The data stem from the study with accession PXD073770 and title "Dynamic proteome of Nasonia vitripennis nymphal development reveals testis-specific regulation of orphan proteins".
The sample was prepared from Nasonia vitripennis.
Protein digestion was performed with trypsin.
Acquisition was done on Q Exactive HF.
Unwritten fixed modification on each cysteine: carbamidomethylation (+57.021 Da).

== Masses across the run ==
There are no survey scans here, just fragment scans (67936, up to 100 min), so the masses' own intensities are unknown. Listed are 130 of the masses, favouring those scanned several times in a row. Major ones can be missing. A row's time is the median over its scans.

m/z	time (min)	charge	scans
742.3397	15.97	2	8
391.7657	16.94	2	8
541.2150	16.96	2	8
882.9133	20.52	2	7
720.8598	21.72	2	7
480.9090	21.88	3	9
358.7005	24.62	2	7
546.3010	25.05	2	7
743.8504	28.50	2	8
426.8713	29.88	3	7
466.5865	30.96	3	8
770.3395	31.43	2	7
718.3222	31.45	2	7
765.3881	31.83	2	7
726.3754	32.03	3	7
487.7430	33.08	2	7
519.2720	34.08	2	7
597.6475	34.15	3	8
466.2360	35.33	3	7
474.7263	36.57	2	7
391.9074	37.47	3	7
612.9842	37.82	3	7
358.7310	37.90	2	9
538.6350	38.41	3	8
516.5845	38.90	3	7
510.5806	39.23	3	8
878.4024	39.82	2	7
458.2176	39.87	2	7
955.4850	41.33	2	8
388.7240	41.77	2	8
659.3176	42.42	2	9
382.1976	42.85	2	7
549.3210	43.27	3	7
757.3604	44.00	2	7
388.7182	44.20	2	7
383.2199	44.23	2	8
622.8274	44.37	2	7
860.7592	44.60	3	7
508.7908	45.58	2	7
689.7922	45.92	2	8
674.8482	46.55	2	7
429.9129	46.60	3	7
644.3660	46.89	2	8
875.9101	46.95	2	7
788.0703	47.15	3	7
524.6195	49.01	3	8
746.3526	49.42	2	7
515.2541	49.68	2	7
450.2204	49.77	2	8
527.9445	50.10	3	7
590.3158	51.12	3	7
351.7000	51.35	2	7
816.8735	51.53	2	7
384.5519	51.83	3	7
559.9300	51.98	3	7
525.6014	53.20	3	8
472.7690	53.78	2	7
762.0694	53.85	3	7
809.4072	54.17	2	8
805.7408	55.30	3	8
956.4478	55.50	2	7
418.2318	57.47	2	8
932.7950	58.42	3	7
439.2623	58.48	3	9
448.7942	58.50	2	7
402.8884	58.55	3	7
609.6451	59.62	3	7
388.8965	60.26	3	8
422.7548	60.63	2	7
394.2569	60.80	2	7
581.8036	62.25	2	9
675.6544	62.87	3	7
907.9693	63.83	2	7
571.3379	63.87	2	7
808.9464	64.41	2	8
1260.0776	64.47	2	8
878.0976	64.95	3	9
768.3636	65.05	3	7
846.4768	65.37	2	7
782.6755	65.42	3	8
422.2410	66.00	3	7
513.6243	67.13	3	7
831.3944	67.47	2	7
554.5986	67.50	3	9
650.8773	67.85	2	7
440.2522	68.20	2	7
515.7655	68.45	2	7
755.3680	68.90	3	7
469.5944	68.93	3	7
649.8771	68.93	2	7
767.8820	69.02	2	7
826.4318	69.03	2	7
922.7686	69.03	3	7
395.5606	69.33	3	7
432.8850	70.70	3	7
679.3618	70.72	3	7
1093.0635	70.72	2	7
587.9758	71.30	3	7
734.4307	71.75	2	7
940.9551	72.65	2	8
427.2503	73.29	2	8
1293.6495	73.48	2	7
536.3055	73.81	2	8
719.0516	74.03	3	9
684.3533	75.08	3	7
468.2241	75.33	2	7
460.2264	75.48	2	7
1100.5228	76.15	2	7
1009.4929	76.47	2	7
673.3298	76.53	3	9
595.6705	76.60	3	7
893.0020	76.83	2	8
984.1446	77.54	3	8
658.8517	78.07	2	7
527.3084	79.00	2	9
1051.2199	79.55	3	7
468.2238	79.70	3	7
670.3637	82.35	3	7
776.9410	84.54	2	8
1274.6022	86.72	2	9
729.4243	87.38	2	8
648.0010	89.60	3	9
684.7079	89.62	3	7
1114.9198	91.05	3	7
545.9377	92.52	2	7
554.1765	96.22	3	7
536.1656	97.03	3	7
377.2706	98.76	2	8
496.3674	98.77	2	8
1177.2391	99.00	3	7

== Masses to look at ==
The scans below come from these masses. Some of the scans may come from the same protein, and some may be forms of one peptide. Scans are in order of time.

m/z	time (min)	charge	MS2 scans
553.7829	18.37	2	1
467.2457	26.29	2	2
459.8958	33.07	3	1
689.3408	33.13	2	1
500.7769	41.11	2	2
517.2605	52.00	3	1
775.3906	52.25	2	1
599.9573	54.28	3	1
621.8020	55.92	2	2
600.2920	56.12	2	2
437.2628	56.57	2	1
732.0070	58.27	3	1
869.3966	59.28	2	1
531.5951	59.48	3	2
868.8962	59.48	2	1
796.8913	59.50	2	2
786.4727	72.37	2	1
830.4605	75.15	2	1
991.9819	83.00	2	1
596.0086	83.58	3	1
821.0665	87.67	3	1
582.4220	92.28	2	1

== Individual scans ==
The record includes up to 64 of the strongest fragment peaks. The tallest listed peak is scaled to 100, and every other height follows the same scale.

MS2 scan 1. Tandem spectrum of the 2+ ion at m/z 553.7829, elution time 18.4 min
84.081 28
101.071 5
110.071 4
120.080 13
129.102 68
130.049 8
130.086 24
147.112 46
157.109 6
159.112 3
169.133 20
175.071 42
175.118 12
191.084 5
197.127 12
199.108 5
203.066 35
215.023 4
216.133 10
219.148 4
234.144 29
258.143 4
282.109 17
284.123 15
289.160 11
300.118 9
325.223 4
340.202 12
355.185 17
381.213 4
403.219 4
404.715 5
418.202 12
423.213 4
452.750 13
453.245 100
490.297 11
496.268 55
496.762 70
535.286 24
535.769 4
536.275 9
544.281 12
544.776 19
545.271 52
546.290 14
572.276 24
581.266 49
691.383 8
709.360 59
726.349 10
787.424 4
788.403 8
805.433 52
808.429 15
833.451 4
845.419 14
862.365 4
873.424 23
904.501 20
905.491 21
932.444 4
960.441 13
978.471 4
Leading candidate: DSVNRPGFSK [99%]
Peak assignments:
  147.11 y1
  234.14 y2
  381.21 y3
  535.29 y5
  691.38 y6
  805.43 y7
  403.22 y7++
  904.50 y8
  452.75 y8++
  496.27 y9++
  203.07 b2
  572.28 b5
  726.35 b7
  873.42 b8
  960.44 b9
  129.10 y1-H2O
  130.09 y1-NH3
  216.13 y2-H2O
  787.42 y7-H2O
  788.40 y7-NH3
  284.12 b3-H2O
  175.07 a2
  544.28 a5
  845.42 a8
  544.78 precursor-H2O++
  545.27 precursor-NH3++
  84.08 imm K-NH3
  120.08 imm F
Probable co-eluting peptide: DSPVKYEGGR, 2+, precursor 554.28. Ions: y1 175.12, y3 289.16, b3 300.12, y4 418.20, y5 581.27, y6 709.36, y7 808.43

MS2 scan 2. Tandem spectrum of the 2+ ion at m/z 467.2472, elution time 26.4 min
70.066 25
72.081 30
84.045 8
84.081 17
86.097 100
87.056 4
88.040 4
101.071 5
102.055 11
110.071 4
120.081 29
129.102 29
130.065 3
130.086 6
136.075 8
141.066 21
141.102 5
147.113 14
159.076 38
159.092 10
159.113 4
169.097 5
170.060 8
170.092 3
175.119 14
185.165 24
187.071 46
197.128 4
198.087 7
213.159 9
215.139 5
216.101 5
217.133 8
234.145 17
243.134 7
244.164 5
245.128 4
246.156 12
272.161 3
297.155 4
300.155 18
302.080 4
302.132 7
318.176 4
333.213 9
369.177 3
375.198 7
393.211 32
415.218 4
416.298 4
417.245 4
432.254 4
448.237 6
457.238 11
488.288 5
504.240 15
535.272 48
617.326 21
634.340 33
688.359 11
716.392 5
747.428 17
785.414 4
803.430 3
Leading candidate: GELVSDVSK [99%]
Peak assignments:
  147.11 y1
  234.15 y2
  333.21 y3
  448.24 y4
  535.27 y5
  634.34 y6
  747.43 y7
  187.07 b2
  300.16 b3
  129.10 y1-H2O
  130.09 y1-NH3
  159.08 a2
  272.16 a3
  185.17 internal LV-CO
  213.16 internal LV
  215.14 internal EL-CO
  243.13 internal EL
  302.13 internal VSD
  415.22 internal LVSD
  72.08 imm V
  84.05 imm E-H2O
  84.08 imm K-NH3
  86.10 imm L/I
  88.04 imm D
  102.06 imm E
Probable co-eluting peptide: FPAEAVGNK, 2+, precursor 466.74. Ions: b2 245.13, y3 318.18, y4 417.25, y6 617.33, y7 688.36, y8 785.41

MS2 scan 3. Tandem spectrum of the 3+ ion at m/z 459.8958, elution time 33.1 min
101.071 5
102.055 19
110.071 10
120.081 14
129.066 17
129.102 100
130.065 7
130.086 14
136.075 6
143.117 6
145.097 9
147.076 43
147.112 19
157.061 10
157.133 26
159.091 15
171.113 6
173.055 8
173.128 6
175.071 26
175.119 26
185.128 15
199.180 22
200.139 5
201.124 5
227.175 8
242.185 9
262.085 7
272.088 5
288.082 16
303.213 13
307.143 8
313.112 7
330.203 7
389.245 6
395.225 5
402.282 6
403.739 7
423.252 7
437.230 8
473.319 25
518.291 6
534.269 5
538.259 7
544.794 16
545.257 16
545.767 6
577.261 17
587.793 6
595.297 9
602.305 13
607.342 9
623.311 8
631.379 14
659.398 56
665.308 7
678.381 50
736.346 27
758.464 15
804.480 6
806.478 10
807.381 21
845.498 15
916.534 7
Leading candidate: SSDGDASVWAVKR [99%]
Peak assignments:
  175.12 y1
  303.21 y2
  402.28 y3
  473.32 y4
  659.40 y5
  330.20 y5++
  758.46 y6
  845.50 y7
  423.25 y7++
  916.53 y8
  544.79 y10++
  602.31 y11++
  175.07 b2
  157.06 b2-H2O
  272.09 b3-H2O
  147.08 a2
  288.08 internal DGD
  159.09 imm W

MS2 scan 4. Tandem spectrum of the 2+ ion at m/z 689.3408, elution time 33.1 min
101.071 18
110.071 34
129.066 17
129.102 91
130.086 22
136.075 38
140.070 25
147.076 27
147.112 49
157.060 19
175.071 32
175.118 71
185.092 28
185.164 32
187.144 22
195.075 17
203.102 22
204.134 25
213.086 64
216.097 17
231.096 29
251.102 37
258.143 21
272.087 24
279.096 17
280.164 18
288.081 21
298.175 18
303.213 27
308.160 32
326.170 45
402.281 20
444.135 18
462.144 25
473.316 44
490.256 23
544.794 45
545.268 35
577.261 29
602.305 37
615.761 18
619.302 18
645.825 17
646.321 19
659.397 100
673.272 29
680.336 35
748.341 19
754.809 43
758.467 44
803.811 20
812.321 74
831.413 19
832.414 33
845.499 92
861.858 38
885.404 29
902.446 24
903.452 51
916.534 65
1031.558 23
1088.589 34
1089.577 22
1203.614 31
Same neutral mass as scan 3, at another charge and at about the same time. Recurring here: that scan's y3, y4, y5, y6, y7, y8, y10++ and y11++.
Leading candidate: SSDGDASVWAVKR [99%]
Peak assignments:
  175.12 y1
  303.21 y2
  402.28 y3
  473.32 y4
  659.40 y5
  758.47 y6
  845.50 y7
  916.53 y8
  1031.56 y9
  1088.59 y10
  544.79 y10++
  1203.61 y11
  602.31 y11++
  645.83 y12++
  175.07 b2
  462.14 b5
  157.06 b2-H2O
  272.09 b3-H2O
  444.14 b5-H2O
  147.08 a2
  680.34 precursor-H2O++
  258.14 internal ASV
  288.08 internal DGD
  646.32 y12++ iso1

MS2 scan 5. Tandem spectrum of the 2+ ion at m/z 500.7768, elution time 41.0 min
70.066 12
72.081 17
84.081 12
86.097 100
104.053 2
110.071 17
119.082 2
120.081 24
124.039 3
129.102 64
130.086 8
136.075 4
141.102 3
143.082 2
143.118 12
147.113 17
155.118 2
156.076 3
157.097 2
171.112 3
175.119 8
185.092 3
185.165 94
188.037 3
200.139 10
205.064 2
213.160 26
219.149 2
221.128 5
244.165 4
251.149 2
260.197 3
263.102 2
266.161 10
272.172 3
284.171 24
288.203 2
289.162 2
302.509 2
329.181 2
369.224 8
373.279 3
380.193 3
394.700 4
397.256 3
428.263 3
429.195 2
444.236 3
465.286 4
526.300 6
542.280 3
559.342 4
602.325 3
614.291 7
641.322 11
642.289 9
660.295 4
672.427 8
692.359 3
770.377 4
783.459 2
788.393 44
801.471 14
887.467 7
Leading candidate: IVFDELHK [99%]
Peak assignments:
  147.11 y1
  284.17 y2
  397.26 y3
  526.30 y4
  641.32 y5
  788.39 y6
  394.70 y6++
  887.47 y7
  444.24 y7++
  213.16 b2
  129.10 y1-H2O
  130.09 y1-NH3
  266.16 y2-H2O
  770.38 y6-H2O
  185.17 a2
  251.15 internal LH
  263.10 internal FD
  380.19 internal ELH
  72.08 imm V
  84.08 imm K-NH3
  86.10 imm L/I
  110.07 imm H
  120.08 imm F

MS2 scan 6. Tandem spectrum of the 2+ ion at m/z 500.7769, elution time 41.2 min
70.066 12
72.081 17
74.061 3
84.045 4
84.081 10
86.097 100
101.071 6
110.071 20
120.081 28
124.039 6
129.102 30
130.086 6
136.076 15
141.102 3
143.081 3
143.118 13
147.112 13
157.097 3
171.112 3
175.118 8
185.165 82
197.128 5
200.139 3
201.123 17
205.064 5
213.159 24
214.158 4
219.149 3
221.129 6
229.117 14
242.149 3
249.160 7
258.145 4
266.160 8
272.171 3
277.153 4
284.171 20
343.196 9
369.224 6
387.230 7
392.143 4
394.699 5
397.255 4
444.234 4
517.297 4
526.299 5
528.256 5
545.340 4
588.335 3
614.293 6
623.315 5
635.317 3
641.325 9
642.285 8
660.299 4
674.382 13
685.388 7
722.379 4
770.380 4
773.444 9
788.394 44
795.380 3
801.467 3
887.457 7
Same precursor as scan 5 and at about the same time. Shared peaks include that scan's y2, y3, y4, y5, y6, y6++, y7 and y7++.
Leading candidate: IVFDELHK [99%]
Peak assignments:
  147.11 y1
  284.17 y2
  397.26 y3
  526.30 y4
  641.33 y5
  788.39 y6
  394.70 y6++
  887.46 y7
  444.23 y7++
  213.16 b2
  129.10 y1-H2O
  130.09 y1-NH3
  266.16 y2-H2O
  623.32 y5-H2O
  770.38 y6-H2O
  185.17 a2
  392.14 internal FDE
  72.08 imm V
  84.05 imm E-H2O
  84.08 imm K-NH3
  86.10 imm L/I
  110.07 imm H
  120.08 imm F

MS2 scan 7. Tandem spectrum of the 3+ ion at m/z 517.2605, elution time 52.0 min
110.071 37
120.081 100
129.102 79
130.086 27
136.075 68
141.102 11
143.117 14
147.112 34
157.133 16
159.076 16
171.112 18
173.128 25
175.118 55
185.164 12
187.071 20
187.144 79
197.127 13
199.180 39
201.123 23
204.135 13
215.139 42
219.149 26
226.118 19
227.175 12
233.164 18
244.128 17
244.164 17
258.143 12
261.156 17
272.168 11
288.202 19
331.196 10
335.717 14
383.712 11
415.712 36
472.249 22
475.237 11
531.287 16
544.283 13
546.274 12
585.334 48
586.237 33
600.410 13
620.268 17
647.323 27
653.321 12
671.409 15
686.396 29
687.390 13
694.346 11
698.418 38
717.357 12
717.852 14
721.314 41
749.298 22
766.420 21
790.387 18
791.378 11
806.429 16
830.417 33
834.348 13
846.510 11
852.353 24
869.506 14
Leading candidate: SIRDIIMTCESPK [99%]
Peak assignments:
  147.11 y1
  244.16 y2
  331.20 y3
  620.27 y5
  721.31 y6
  852.35 y7
  201.12 b2
  472.25 b4
  585.33 b5
  698.42 b6
  129.10 y1-H2O
  130.09 y1-NH3
  834.35 y7-H2O
  173.13 a2

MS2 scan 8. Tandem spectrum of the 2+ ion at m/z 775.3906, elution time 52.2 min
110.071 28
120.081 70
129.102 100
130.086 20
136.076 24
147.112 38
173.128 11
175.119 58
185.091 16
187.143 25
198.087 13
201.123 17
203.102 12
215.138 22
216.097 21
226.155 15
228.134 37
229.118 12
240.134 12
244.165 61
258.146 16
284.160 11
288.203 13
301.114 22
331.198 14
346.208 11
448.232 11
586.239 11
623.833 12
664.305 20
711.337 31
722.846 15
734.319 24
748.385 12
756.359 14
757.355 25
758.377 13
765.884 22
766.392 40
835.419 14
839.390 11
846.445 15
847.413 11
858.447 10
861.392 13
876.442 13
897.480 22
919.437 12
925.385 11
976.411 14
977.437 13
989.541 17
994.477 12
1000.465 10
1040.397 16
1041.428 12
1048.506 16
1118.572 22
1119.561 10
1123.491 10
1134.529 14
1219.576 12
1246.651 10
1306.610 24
Same neutral mass as scan 7, in a different charge state and at about the same time. The peaks in common include that scan's b2, y1, y2 and y3.
Leading candidate: SIRDIIMTCESPK [90%]
Peak assignments:
  147.11 y1
  244.17 y2
  331.20 y3
  201.12 b2
  1219.58 b10
  1306.61 b11
  129.10 y1-H2O
  130.09 y1-NH3
  226.16 y2-H2O
  173.13 a2

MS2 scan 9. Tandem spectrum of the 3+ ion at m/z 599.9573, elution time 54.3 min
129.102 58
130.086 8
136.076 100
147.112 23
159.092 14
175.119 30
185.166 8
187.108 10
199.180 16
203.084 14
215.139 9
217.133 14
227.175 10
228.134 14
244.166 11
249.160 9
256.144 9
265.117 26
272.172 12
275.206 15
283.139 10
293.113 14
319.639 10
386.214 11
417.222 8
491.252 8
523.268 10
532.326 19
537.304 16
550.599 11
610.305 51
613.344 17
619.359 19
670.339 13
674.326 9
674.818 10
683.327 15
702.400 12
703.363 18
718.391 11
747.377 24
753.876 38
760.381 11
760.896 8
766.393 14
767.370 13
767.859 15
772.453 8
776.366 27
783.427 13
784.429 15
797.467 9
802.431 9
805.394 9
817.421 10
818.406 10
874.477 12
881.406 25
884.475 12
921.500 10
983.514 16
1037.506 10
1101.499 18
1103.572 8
Leading candidate: MM(+15.99)ASHGALGEFLFDKK [45%]; else M(+15.99)MASHGALGEFLFDKK [40%]
The site of the modification is ambiguous.
Peak assignments (top candidate):
  147.11 y1
  275.21 y2
  537.30 y4
  797.47 y6
  983.51 y8
  129.10 y1-H2O
  130.09 y1-NH3
  187.11 y3-NH3++
Probable co-eluting peptide: FPWGDGNHTLFHNPR, 3+, precursor 598.95. Ions: y1 175.12, y2 272.17, y3 386.21, y5 670.34, y6 783.43, y7 884.48

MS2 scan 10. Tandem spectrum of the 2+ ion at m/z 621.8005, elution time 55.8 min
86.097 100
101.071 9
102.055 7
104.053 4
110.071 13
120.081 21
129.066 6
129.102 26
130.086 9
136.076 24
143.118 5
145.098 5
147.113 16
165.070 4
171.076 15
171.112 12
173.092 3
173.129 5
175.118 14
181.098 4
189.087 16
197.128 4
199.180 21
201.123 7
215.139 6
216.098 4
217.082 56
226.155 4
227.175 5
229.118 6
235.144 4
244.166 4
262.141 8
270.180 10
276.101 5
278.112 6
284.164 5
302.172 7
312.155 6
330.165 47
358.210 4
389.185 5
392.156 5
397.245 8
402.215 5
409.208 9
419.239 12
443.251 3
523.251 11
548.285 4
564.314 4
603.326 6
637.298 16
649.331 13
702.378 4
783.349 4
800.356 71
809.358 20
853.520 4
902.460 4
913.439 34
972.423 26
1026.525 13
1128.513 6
Leading candidate: TDLIYNNFDK [90%]
Peak assignments:
  147.11 y1
  262.14 y2
  409.21 y3
  523.25 y4
  637.30 y5
  800.36 y6
  913.44 y7
  1026.53 y8
  217.08 b2
  330.17 b3
  443.25 b4
  129.10 y1-H2O
  130.09 y1-NH3
  312.16 b3-H2O
  189.09 a2
  302.17 a3
  199.18 internal LI-CO
  201.12 internal DL-CO
  227.18 internal LI
  229.12 internal DL
  278.11 internal YN
  392.16 internal YNN
  86.10 imm L/I
  120.08 imm F
  136.08 imm Y

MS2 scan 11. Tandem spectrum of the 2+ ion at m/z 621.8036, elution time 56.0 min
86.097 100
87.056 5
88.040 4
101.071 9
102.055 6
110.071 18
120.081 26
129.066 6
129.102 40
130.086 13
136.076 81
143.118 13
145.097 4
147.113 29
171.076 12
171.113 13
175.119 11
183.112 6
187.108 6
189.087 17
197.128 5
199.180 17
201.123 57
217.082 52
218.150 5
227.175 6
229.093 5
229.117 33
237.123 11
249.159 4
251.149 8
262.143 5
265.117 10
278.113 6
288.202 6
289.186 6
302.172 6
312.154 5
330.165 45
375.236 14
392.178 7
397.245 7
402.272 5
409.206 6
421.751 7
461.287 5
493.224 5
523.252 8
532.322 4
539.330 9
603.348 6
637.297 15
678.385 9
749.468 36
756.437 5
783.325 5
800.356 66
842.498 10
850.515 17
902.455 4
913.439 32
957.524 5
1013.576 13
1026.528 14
The same precursor as scan 10 and at about the same time. The peaks in common include that scan's y1, y2, y3, y4, y5, y6, y7 and y8.
Leading candidate: TDLIYNNFDK [99%]
Peak assignments:
  147.11 y1
  262.14 y2
  409.21 y3
  523.25 y4
  637.30 y5
  800.36 y6
  913.44 y7
  1026.53 y8
  217.08 b2
  330.17 b3
  129.10 y1-H2O
  130.09 y1-NH3
  392.18 y3-NH3
  783.33 y6-NH3
  312.15 b3-H2O
  189.09 a2
  302.17 a3
  199.18 internal LI-CO
  227.18 internal LI
  229.09 internal NN
  278.11 internal YN
  86.10 imm L/I
  87.06 imm N
  88.04 imm D
  120.08 imm F
  136.08 imm Y
Probable co-eluting peptide: DLYTPLHIAAK, 2+, precursor 621.35. Ions: y2 218.15, b2 229.12, y3 289.19, y4 402.27, y5 539.33, y7 749.47, y8 850.52, y9 1013.58

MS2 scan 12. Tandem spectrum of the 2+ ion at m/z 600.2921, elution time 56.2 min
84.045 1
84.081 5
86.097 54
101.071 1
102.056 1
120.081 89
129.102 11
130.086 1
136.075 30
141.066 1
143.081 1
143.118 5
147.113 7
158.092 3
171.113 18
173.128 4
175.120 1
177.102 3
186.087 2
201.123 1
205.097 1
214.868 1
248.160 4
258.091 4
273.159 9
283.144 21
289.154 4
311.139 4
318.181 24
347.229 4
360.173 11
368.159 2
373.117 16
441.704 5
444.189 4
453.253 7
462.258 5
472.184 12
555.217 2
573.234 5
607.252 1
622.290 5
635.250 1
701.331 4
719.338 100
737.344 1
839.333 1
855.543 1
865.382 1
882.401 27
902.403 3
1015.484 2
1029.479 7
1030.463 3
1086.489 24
Leading candidate: IGFYPCDVTK [99%]
Peak assignments:
  147.11 y1
  248.16 y2
  347.23 y3
  462.26 y4
  622.29 y5
  719.34 y6
  360.17 y6++
  882.40 y7
  441.70 y7++
  1029.48 y8
  1086.49 y9
  171.11 b2
  318.18 b3
  129.10 y1-H2O
  130.09 y1-NH3
  701.33 y6-H2O
  865.38 y7-NH3
  143.12 a2
  173.13 internal VT-CO
  177.10 internal GF-CO
  201.12 internal VT
  205.10 internal GF
  258.09 internal PC
  283.14 internal FY-CO
  311.14 internal FY
  368.16 internal GFY
  373.12 internal PCD
  472.18 internal PCDV
  573.23 internal PCDVT
  84.08 imm K-NH3
  86.10 imm L/I
  120.08 imm F
  136.08 imm Y

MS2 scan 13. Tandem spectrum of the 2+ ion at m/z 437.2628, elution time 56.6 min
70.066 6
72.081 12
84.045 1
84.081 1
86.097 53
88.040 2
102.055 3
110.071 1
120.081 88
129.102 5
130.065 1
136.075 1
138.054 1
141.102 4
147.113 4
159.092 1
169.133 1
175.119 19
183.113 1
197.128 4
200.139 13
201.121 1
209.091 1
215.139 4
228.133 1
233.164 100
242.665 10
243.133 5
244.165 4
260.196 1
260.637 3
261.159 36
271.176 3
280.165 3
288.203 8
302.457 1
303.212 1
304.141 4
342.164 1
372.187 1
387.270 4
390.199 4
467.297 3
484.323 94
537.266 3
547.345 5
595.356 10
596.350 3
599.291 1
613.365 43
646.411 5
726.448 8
Leading candidate: FLEPVLR [99%]
Peak assignments:
  175.12 y1
  288.20 y2
  387.27 y3
  484.32 y4
  242.67 y4++
  613.37 y5
  726.45 y6
  261.16 b2
  390.20 b3
  271.18 y2-NH3
  467.30 y4-NH3
  595.36 y5-H2O
  372.19 b3-H2O
  233.16 a2
  169.13 internal PV-CO
  197.13 internal PV
  215.14 internal LE-CO
  243.13 internal LE
  70.07 imm P
  72.08 imm V
  84.05 imm E-H2O
  86.10 imm L/I
  102.06 imm E
  120.08 imm F

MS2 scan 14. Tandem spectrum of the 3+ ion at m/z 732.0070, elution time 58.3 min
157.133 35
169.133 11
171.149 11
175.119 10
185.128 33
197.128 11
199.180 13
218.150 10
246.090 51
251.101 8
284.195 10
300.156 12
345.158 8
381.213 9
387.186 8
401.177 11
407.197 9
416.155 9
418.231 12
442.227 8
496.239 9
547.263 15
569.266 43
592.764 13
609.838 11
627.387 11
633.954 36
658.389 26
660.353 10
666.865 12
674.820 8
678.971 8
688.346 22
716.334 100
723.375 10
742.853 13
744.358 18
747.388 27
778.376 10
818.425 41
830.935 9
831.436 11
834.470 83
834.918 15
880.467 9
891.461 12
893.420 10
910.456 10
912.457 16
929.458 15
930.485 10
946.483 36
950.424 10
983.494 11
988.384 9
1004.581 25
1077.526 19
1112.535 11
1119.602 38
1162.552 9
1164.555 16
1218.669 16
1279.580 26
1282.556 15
Leading candidate: RDEPAFPVAEKEDYHDYI [99%]
Peak assignments:
  1282.56 y10
  401.18 b3
  569.27 b5
  716.33 b6
  407.20 b7++
  912.46 b8
  983.49 b9
  1112.54 b10
  742.85 b13++
  950.42 b16++
  416.16 internal DYH
Probable co-eluting peptide: ALDSMQASLEAEAK, 2+, precursor 732.35. Ions: b2 185.13, y2 218.15, b3 300.16, b4 387.19, y4 418.23, y6 660.35, y7 747.39, y8 818.43, y9 946.48, y10 1077.53, y11 1164.56, y12 1279.58

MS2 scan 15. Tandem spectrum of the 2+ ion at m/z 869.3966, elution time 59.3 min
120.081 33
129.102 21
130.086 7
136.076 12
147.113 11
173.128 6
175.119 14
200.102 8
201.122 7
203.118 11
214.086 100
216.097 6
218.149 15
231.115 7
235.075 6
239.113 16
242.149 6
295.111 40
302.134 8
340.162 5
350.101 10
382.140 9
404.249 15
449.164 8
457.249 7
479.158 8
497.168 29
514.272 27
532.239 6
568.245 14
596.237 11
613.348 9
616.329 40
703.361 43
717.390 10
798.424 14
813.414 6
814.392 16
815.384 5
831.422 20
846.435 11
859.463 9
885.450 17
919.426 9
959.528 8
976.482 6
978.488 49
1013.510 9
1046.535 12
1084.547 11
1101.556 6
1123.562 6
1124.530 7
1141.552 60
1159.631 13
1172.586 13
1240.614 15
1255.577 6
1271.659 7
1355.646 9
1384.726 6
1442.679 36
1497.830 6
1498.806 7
Leading candidate: FM(+15.99)SDVYFQSPDSVAK as its M+1 isotope [99%]
Peak assignments:
  147.11 y1
  218.15 y2
  404.25 y4
  616.33 y6
  703.36 y7
  831.42 y8
  978.49 y9
  1141.55 y10
  1240.61 y11
  1355.65 y12
  1442.68 y13
  295.11 b2
  382.14 b3
  497.17 b4
  596.24 b5
  129.10 y1-H2O
  130.09 y1-NH3
  201.12 y2-NH3
  813.41 y8-H2O
  814.39 y8-NH3
  1124.53 y10-NH3
  231.12 b2-CH4SO
  479.16 b4-H2O
  532.24 b5-CH4SO
  568.25 a5
  216.10 internal QS
  235.08 internal M(+15.99)S
  302.13 internal SDV
  350.10 internal M(+15.99)SD
  120.08 imm F
  136.08 imm Y

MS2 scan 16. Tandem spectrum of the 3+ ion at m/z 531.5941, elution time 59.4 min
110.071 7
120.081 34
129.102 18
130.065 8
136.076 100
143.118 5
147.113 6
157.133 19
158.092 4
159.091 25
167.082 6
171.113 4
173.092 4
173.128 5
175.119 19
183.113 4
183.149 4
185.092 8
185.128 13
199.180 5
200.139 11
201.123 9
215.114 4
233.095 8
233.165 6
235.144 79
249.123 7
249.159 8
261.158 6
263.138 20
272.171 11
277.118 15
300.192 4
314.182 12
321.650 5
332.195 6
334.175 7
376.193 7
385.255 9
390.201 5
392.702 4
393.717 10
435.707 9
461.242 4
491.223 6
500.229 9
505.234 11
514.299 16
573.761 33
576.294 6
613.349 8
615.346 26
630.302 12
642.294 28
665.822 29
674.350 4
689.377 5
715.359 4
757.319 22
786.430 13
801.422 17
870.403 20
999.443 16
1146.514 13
Leading candidate: YVALFELDHENSR [99%]
Peak assignments:
  175.12 y1
  376.19 y3
  505.23 y4
  642.29 y5
  321.65 y5++
  757.32 y6
  870.40 y7
  435.71 y7++
  999.44 y8
  500.23 y8++
  1146.51 y9
  573.76 y9++
  630.30 y10++
  665.82 y11++
  715.36 y12++
  263.14 b2
  334.18 b3
  158.09 y1-NH3
  491.22 y8-H2O++
  235.14 a2
  143.12 internal VA-CO
  157.13 internal AL-CO
  171.11 internal VA
  185.13 internal AL
  233.17 internal LF-CO
  249.12 internal FE-CO
  261.16 internal LF
  277.12 internal FE
  332.20 internal ALF
  390.20 internal LFE
  110.07 imm H
  120.08 imm F
  136.08 imm Y

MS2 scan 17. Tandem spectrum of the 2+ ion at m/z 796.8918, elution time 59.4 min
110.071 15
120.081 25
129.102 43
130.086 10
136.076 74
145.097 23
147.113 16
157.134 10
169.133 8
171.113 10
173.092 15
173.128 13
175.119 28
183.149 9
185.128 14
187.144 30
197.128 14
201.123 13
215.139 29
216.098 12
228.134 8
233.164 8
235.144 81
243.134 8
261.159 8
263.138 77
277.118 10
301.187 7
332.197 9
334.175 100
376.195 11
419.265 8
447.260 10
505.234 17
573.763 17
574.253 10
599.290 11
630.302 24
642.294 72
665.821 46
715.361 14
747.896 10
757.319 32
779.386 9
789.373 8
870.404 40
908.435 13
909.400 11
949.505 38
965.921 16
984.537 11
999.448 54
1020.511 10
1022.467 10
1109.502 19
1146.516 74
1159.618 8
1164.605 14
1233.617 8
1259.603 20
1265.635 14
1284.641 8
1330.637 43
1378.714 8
The same neutral mass as scan 16, at another charge and at about the same time. Recurring here: scan 16's y6, y7, y8, y9, y9++, y10++, y11++ and y12++.
Leading candidate: YVALFELDHENSR [99%]
Peak assignments:
  175.12 y1
  376.20 y3
  505.23 y4
  642.29 y5
  757.32 y6
  870.40 y7
  999.45 y8
  1146.52 y9
  573.76 y9++
  1259.60 y10
  630.30 y10++
  1330.64 y11
  665.82 y11++
  715.36 y12++
  263.14 b2
  334.18 b3
  447.26 b4
  235.14 a2
  419.27 a4
  157.13 internal AL-CO
  171.11 internal VA
  185.13 internal AL
  215.14 internal EL-CO
  233.16 internal LF-CO
  243.13 internal EL
  261.16 internal LF
  277.12 internal FE
  332.20 internal ALF
  110.07 imm H
  120.08 imm F
  136.08 imm Y

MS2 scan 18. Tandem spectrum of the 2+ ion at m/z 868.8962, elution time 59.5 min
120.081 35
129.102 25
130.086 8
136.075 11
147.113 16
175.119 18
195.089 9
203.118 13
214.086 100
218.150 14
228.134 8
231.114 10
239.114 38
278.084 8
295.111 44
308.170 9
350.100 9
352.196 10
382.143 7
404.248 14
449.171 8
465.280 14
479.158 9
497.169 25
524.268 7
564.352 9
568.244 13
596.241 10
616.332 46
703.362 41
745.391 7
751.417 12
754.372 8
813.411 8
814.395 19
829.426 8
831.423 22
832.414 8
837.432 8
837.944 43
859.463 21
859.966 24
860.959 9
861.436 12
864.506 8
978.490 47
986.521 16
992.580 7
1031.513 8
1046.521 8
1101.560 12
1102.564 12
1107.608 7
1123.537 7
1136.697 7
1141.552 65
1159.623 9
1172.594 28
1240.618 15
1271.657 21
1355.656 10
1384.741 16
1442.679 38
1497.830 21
Leading candidate: FM(+15.99)SDVYFQSPDSVAK [99%]
Peak assignments:
  147.11 y1
  218.15 y2
  404.25 y4
  616.33 y6
  703.36 y7
  831.42 y8
  978.49 y9
  1141.55 y10
  1240.62 y11
  1355.66 y12
  1442.68 y13
  295.11 b2
  382.14 b3
  497.17 b4
  596.24 b5
  129.10 y1-H2O
  130.09 y1-NH3
  813.41 y8-H2O
  814.40 y8-NH3
  1123.54 y10-H2O
  231.11 b2-CH4SO
  479.16 b4-H2O
  568.24 a5
  350.10 internal M(+15.99)SD
  449.17 internal M(+15.99)SDV
  120.08 imm F
  136.08 imm Y

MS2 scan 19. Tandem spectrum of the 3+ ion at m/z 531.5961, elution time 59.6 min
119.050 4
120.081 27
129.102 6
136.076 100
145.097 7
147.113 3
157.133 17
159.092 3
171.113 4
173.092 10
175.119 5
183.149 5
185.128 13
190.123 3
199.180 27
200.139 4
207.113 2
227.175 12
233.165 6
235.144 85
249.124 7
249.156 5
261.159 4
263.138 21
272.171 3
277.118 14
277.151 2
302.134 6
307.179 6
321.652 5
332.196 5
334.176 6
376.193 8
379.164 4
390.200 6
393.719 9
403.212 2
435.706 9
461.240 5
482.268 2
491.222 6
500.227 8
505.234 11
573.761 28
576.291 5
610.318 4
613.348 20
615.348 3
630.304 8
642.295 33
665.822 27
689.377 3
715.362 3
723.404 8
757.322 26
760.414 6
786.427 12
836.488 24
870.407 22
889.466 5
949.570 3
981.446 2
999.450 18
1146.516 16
The same neutral mass as scan 17, at another charge and at about the same time. Recurring here: scan 17's y6, y7, y8, y9, y9++, y10++, y11++ and y12++.
Leading candidate: YVALFELDHENSR [99%]
Peak assignments:
  175.12 y1
  376.19 y3
  505.23 y4
  642.30 y5
  321.65 y5++
  757.32 y6
  379.16 y6++
  870.41 y7
  435.71 y7++
  999.45 y8
  500.23 y8++
  1146.52 y9
  573.76 y9++
  630.30 y10++
  665.82 y11++
  715.36 y12++
  263.14 b2
  334.18 b3
  981.45 y8-H2O
  491.22 y8-H2O++
  235.14 a2
  157.13 internal AL-CO
  171.11 internal VA
  185.13 internal AL
  233.17 internal LF-CO
  249.12 internal FE-CO
  261.16 internal LF
  277.12 internal FE
  332.20 internal ALF
  390.20 internal LFE
  461.24 internal ALFE
  120.08 imm F
  136.08 imm Y

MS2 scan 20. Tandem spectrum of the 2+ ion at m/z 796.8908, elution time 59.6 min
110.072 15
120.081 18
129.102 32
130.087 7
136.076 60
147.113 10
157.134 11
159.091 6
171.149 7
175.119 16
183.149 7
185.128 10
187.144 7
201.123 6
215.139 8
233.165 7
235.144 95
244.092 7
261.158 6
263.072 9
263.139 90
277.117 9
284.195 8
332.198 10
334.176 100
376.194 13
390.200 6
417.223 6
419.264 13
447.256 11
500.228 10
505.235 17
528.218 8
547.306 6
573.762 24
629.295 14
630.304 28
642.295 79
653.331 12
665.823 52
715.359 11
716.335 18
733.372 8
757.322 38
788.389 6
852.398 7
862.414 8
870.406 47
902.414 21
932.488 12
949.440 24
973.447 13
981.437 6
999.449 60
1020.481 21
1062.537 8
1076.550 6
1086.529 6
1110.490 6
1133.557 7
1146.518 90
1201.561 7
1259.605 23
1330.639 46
Same neutral mass as scan 19, in a different charge state and at about the same time. Recurring here: that scan's y7, y8, y8++, y9, y9++, y10++, y11++ and y12++.
Leading candidate: YVALFELDHENSR [99%]
Peak assignments:
  175.12 y1
  376.19 y3
  505.24 y4
  642.30 y5
  757.32 y6
  870.41 y7
  999.45 y8
  500.23 y8++
  1146.52 y9
  573.76 y9++
  1259.61 y10
  630.30 y10++
  1330.64 y11
  665.82 y11++
  715.36 y12++
  263.14 b2
  334.18 b3
  447.26 b4
  852.40 y7-H2O
  981.44 y8-H2O
  235.14 a2
  419.26 a4
  157.13 internal AL-CO
  185.13 internal AL
  233.17 internal LF-CO
  261.16 internal LF
  277.12 internal FE
  284.20 internal VAL
  332.20 internal ALF
  390.20 internal LFE
  110.07 imm H
  120.08 imm F
  136.08 imm Y
Probable co-eluting peptide: NEFHPIGGPIKDIAWSPDNQR, 3+, precursor 797.73. Ions: b2 244.09, y3 417.22, b4 528.22, y6 716.34, y7 902.41, y8 973.45, b10 1062.54, y9 1086.53, y10 1201.56

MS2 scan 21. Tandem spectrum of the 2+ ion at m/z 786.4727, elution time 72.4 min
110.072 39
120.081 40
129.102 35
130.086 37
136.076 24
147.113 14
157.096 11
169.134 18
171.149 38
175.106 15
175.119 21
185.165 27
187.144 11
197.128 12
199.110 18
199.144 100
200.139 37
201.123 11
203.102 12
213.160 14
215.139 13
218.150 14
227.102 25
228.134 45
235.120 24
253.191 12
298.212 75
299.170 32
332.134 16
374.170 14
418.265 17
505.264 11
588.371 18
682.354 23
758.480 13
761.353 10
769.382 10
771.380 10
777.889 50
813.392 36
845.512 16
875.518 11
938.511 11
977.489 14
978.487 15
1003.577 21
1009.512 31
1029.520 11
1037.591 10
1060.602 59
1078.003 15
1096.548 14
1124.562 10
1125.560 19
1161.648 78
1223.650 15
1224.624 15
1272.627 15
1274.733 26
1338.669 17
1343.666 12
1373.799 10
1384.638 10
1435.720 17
Leading candidate: VVVITGGTSGIGLSIAK [99%]
Peak assignments:
  147.11 y1
  218.15 y2
  418.27 y4
  588.37 y6
  758.48 y8
  845.51 y9
  1003.58 y11
  1060.60 y12
  1161.65 y13
  1274.73 y14
  1373.80 y15
  199.14 b2
  298.21 b3
  129.10 y1-H2O
  130.09 y1-NH3
  200.14 y2-H2O
  201.12 y2-NH3
  171.15 a2
  228.13 internal GIG
Probable co-eluting peptide: TTPEFIFHCQSPVMSTTFAR, 3+, precursor 786.37. Ions: y1 175.12, b2 203.10, y6 682.35, y7 813.39, y9 1009.51, y10 1096.55, y12 1384.64

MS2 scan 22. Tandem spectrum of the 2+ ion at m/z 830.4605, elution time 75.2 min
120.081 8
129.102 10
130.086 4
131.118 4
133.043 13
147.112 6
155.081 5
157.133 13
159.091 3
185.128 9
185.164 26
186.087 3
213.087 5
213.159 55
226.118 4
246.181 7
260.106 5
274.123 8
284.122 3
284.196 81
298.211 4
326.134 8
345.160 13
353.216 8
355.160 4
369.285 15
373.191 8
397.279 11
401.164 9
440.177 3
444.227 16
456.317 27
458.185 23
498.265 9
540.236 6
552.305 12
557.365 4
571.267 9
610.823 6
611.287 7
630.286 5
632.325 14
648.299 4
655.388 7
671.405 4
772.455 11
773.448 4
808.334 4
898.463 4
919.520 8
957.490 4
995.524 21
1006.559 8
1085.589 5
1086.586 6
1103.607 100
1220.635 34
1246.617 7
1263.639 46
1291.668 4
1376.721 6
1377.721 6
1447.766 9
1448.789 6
Leading candidate: VLAICPSFTNTPIVK [99%]
Peak assignments:
  147.11 y1
  246.18 y2
  456.32 y4
  557.37 y5
  671.41 y6
  772.46 y7
  919.52 y8
  1006.56 y9
  1103.61 y10
  552.31 y10++
  1263.64 y11
  632.33 y11++
  1376.72 y12
  1447.77 y13
  213.16 b2
  284.20 b3
  397.28 b4
  129.10 y1-H2O
  130.09 y1-NH3
  1085.59 y10-H2O
  1086.59 y10-NH3
  1246.62 y11-NH3
  185.16 a2
  369.29 a4
  157.13 internal LA-CO
  185.13 internal LA
  274.12 internal IC
  298.21 internal LAI
  345.16 internal AIC
  648.30 internal PSFTNT
  120.08 imm F
  133.04 imm C(cam)
  1377.72 y12 iso1

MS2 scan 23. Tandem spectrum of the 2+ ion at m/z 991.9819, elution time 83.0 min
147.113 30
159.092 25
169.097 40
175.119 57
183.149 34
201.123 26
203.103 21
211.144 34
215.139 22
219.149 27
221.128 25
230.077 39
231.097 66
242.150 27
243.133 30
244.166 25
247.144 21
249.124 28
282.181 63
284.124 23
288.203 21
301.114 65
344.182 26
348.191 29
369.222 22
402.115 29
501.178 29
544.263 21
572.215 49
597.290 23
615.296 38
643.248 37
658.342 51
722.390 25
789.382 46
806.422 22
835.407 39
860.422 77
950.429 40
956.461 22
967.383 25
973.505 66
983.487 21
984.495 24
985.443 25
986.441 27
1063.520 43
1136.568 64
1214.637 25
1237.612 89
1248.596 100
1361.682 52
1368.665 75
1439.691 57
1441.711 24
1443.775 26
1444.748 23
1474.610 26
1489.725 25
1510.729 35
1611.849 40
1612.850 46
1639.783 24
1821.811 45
Leading candidate: TEIEAAMTYLAMGAHFAR [99%]
Peak assignments:
  175.12 y1
  658.34 y6
  789.38 y7
  860.42 y8
  973.51 y9
  1136.57 y10
  1237.61 y11
  1368.67 y12
  1439.69 y13
  1510.73 y14
  1639.78 y15
  231.10 b2
  344.18 b3
  544.26 b5
  615.30 b6
  597.29 b6-H2O
  203.10 a2
  348.19 internal YLA

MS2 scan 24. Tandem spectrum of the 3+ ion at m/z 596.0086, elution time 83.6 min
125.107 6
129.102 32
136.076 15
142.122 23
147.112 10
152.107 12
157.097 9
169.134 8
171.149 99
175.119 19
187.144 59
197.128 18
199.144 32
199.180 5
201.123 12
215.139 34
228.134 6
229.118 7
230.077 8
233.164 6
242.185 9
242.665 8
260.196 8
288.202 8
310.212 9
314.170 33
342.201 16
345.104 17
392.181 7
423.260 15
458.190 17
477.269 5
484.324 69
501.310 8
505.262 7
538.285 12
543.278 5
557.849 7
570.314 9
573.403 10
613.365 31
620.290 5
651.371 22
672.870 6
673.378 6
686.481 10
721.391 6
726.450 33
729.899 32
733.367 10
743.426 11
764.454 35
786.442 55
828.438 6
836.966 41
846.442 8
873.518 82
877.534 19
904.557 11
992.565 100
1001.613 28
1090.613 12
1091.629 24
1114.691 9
Against scan 13, the neutral mass is about 912.49 Da heavier. Shared peaks include scan 13's y1, y2, y4, y4++, y5 and y6.
Leading candidate: LTLNDDLKFLEPVLR [99%]
Peak assignments:
  175.12 y1
  288.20 y2
  484.32 y4
  242.67 y4++
  613.37 y5
  726.45 y6
  873.52 y7
  1001.61 y8
  501.31 y8++
  1114.69 y9
  557.85 y9++
  729.90 y12++
  786.44 y13++
  836.97 y14++
  215.14 b2
  721.39 y12-NH3++
  197.13 b2-H2O
  310.21 b3-H2O
  187.14 a2
  201.12 internal DL-CO
  228.13 internal LN
  229.12 internal DL
  230.08 internal ND
  242.19 internal LK
  345.10 internal NDD
  458.19 internal LNDD
Probable co-eluting peptide: VVDILLDYIK, 2+, precursor 595.86. Ions: y1 147.11, b2 199.14, y2 260.20, b3 314.17, y3 423.26, y4 538.29, y5 651.37, y6 764.45, y7 877.53, y8 992.57, y9 1091.63

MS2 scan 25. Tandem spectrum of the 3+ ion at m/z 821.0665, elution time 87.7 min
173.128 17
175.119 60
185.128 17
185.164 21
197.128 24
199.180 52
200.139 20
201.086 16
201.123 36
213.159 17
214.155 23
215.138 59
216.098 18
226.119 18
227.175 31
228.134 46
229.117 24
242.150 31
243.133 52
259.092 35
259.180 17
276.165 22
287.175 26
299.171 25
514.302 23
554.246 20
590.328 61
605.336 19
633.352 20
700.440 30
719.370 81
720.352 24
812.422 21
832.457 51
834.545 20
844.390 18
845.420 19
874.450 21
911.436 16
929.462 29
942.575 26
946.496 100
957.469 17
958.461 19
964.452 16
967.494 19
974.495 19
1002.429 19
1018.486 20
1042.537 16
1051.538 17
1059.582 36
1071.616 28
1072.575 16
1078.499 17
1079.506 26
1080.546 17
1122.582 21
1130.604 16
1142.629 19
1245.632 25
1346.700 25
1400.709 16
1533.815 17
Leading candidate: EEWNSGVEALTDALNLESQVTR [99%]
Peak assignments:
  175.12 y1
  276.17 y2
  590.33 y5
  719.37 y6
  832.46 y7
  946.50 y8
  1059.58 y9
  1130.60 y10
  1245.63 y11
  1346.70 y12
  259.09 b2
  1002.43 b9
  929.46 y8-NH3
  1042.54 y9-NH3
  299.17 internal ALN

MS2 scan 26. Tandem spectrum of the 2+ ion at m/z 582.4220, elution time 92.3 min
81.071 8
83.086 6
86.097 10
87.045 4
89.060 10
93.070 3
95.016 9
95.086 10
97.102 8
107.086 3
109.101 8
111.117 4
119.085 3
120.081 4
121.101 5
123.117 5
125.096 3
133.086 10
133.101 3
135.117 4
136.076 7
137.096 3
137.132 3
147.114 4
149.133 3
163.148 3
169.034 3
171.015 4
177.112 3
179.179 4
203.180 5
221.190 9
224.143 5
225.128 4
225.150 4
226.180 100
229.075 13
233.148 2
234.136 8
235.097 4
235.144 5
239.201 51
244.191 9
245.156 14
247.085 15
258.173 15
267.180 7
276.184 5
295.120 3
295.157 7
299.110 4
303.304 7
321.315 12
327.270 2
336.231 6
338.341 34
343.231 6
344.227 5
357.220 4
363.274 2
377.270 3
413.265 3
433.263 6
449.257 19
Leading candidate: unknown

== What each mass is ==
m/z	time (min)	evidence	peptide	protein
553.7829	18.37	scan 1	DSVNRPGFSK	Ferritin (A0A7M6UVZ8)
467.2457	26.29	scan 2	GELVSDVSK	Ferritin (A0A7M6UVZ8)
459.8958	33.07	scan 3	SSDGDASVWAVKR	Short-chain dehydrogenase (A0A7M7M295)
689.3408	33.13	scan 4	SSDGDASVWAVKR	Short-chain dehydrogenase (A0A7M7M295)
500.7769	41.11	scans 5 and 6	IVFDELHK	Short-chain dehydrogenase (A0A7M7M295)
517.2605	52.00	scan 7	SIRDIIMTCESPK	Ferritin (A0A7M6UVZ8)
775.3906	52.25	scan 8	SIRDIIMTCESPK	Ferritin (A0A7M6UVZ8)
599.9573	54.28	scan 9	MM(+15.99)ASHGALGEFLFDKK (site uncertain)	Ferritin (A0A7M6UVZ8)
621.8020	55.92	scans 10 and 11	TDLIYNNFDK	Short-chain dehydrogenase (A0A7M7M295)
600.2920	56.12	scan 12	IGFYPCDVTK	Short-chain dehydrogenase (A0A7M7M295)
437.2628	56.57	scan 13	FLEPVLR	Short-chain dehydrogenase (A0A7M7M295)
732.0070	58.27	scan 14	RDEPAFPVAEKEDYHDYI	Short-chain dehydrogenase (A0A7M7M295)
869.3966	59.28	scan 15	FM(+15.99)SDVYFQSPDSVAK as its M+1 isotope	Short-chain dehydrogenase (A0A7M7M295)
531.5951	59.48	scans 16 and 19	YVALFELDHENSR	Short-chain dehydrogenase (A0A7M7M295)
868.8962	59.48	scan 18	FM(+15.99)SDVYFQSPDSVAK	Short-chain dehydrogenase (A0A7M7M295)
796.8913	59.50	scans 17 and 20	YVALFELDHENSR	Short-chain dehydrogenase (A0A7M7M295)
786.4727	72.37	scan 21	VVVITGGTSGIGLSIAK	Short-chain dehydrogenase (A0A7M7M295)
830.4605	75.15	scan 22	VLAICPSFTNTPIVK	Short-chain dehydrogenase (A0A7M7M295)
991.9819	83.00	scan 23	TEIEAAMTYLAMGAHFAR	Ferritin (A0A7M6UVZ8)
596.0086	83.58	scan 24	LTLNDDLKFLEPVLR	Short-chain dehydrogenase (A0A7M7M295)
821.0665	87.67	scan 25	EEWNSGVEALTDALNLESQVTR	Ferritin (A0A7M6UVZ8)
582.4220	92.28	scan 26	unknown	-

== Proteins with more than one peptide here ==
- Scans 1, 2, 7, 8, 9, 23 and 25: 6 peptides of Ferritin (100116376, A0A7M6UVZ8). These scans cover residues 52-79, 103-111, 122-156 and 194-209 of its 215 residues.
- Scans 3, 4, 5, 6, 10, 11, 12, 13, 14, 15, 16, 17, 18, 19, 20, 21, 22 and 24: 11 peptides of Short-chain dehydrogenase (A0A7M7M295). These scans cover residues 40-56, 65-85, 91-110, 208-252 and 260-289 of its 289 residues.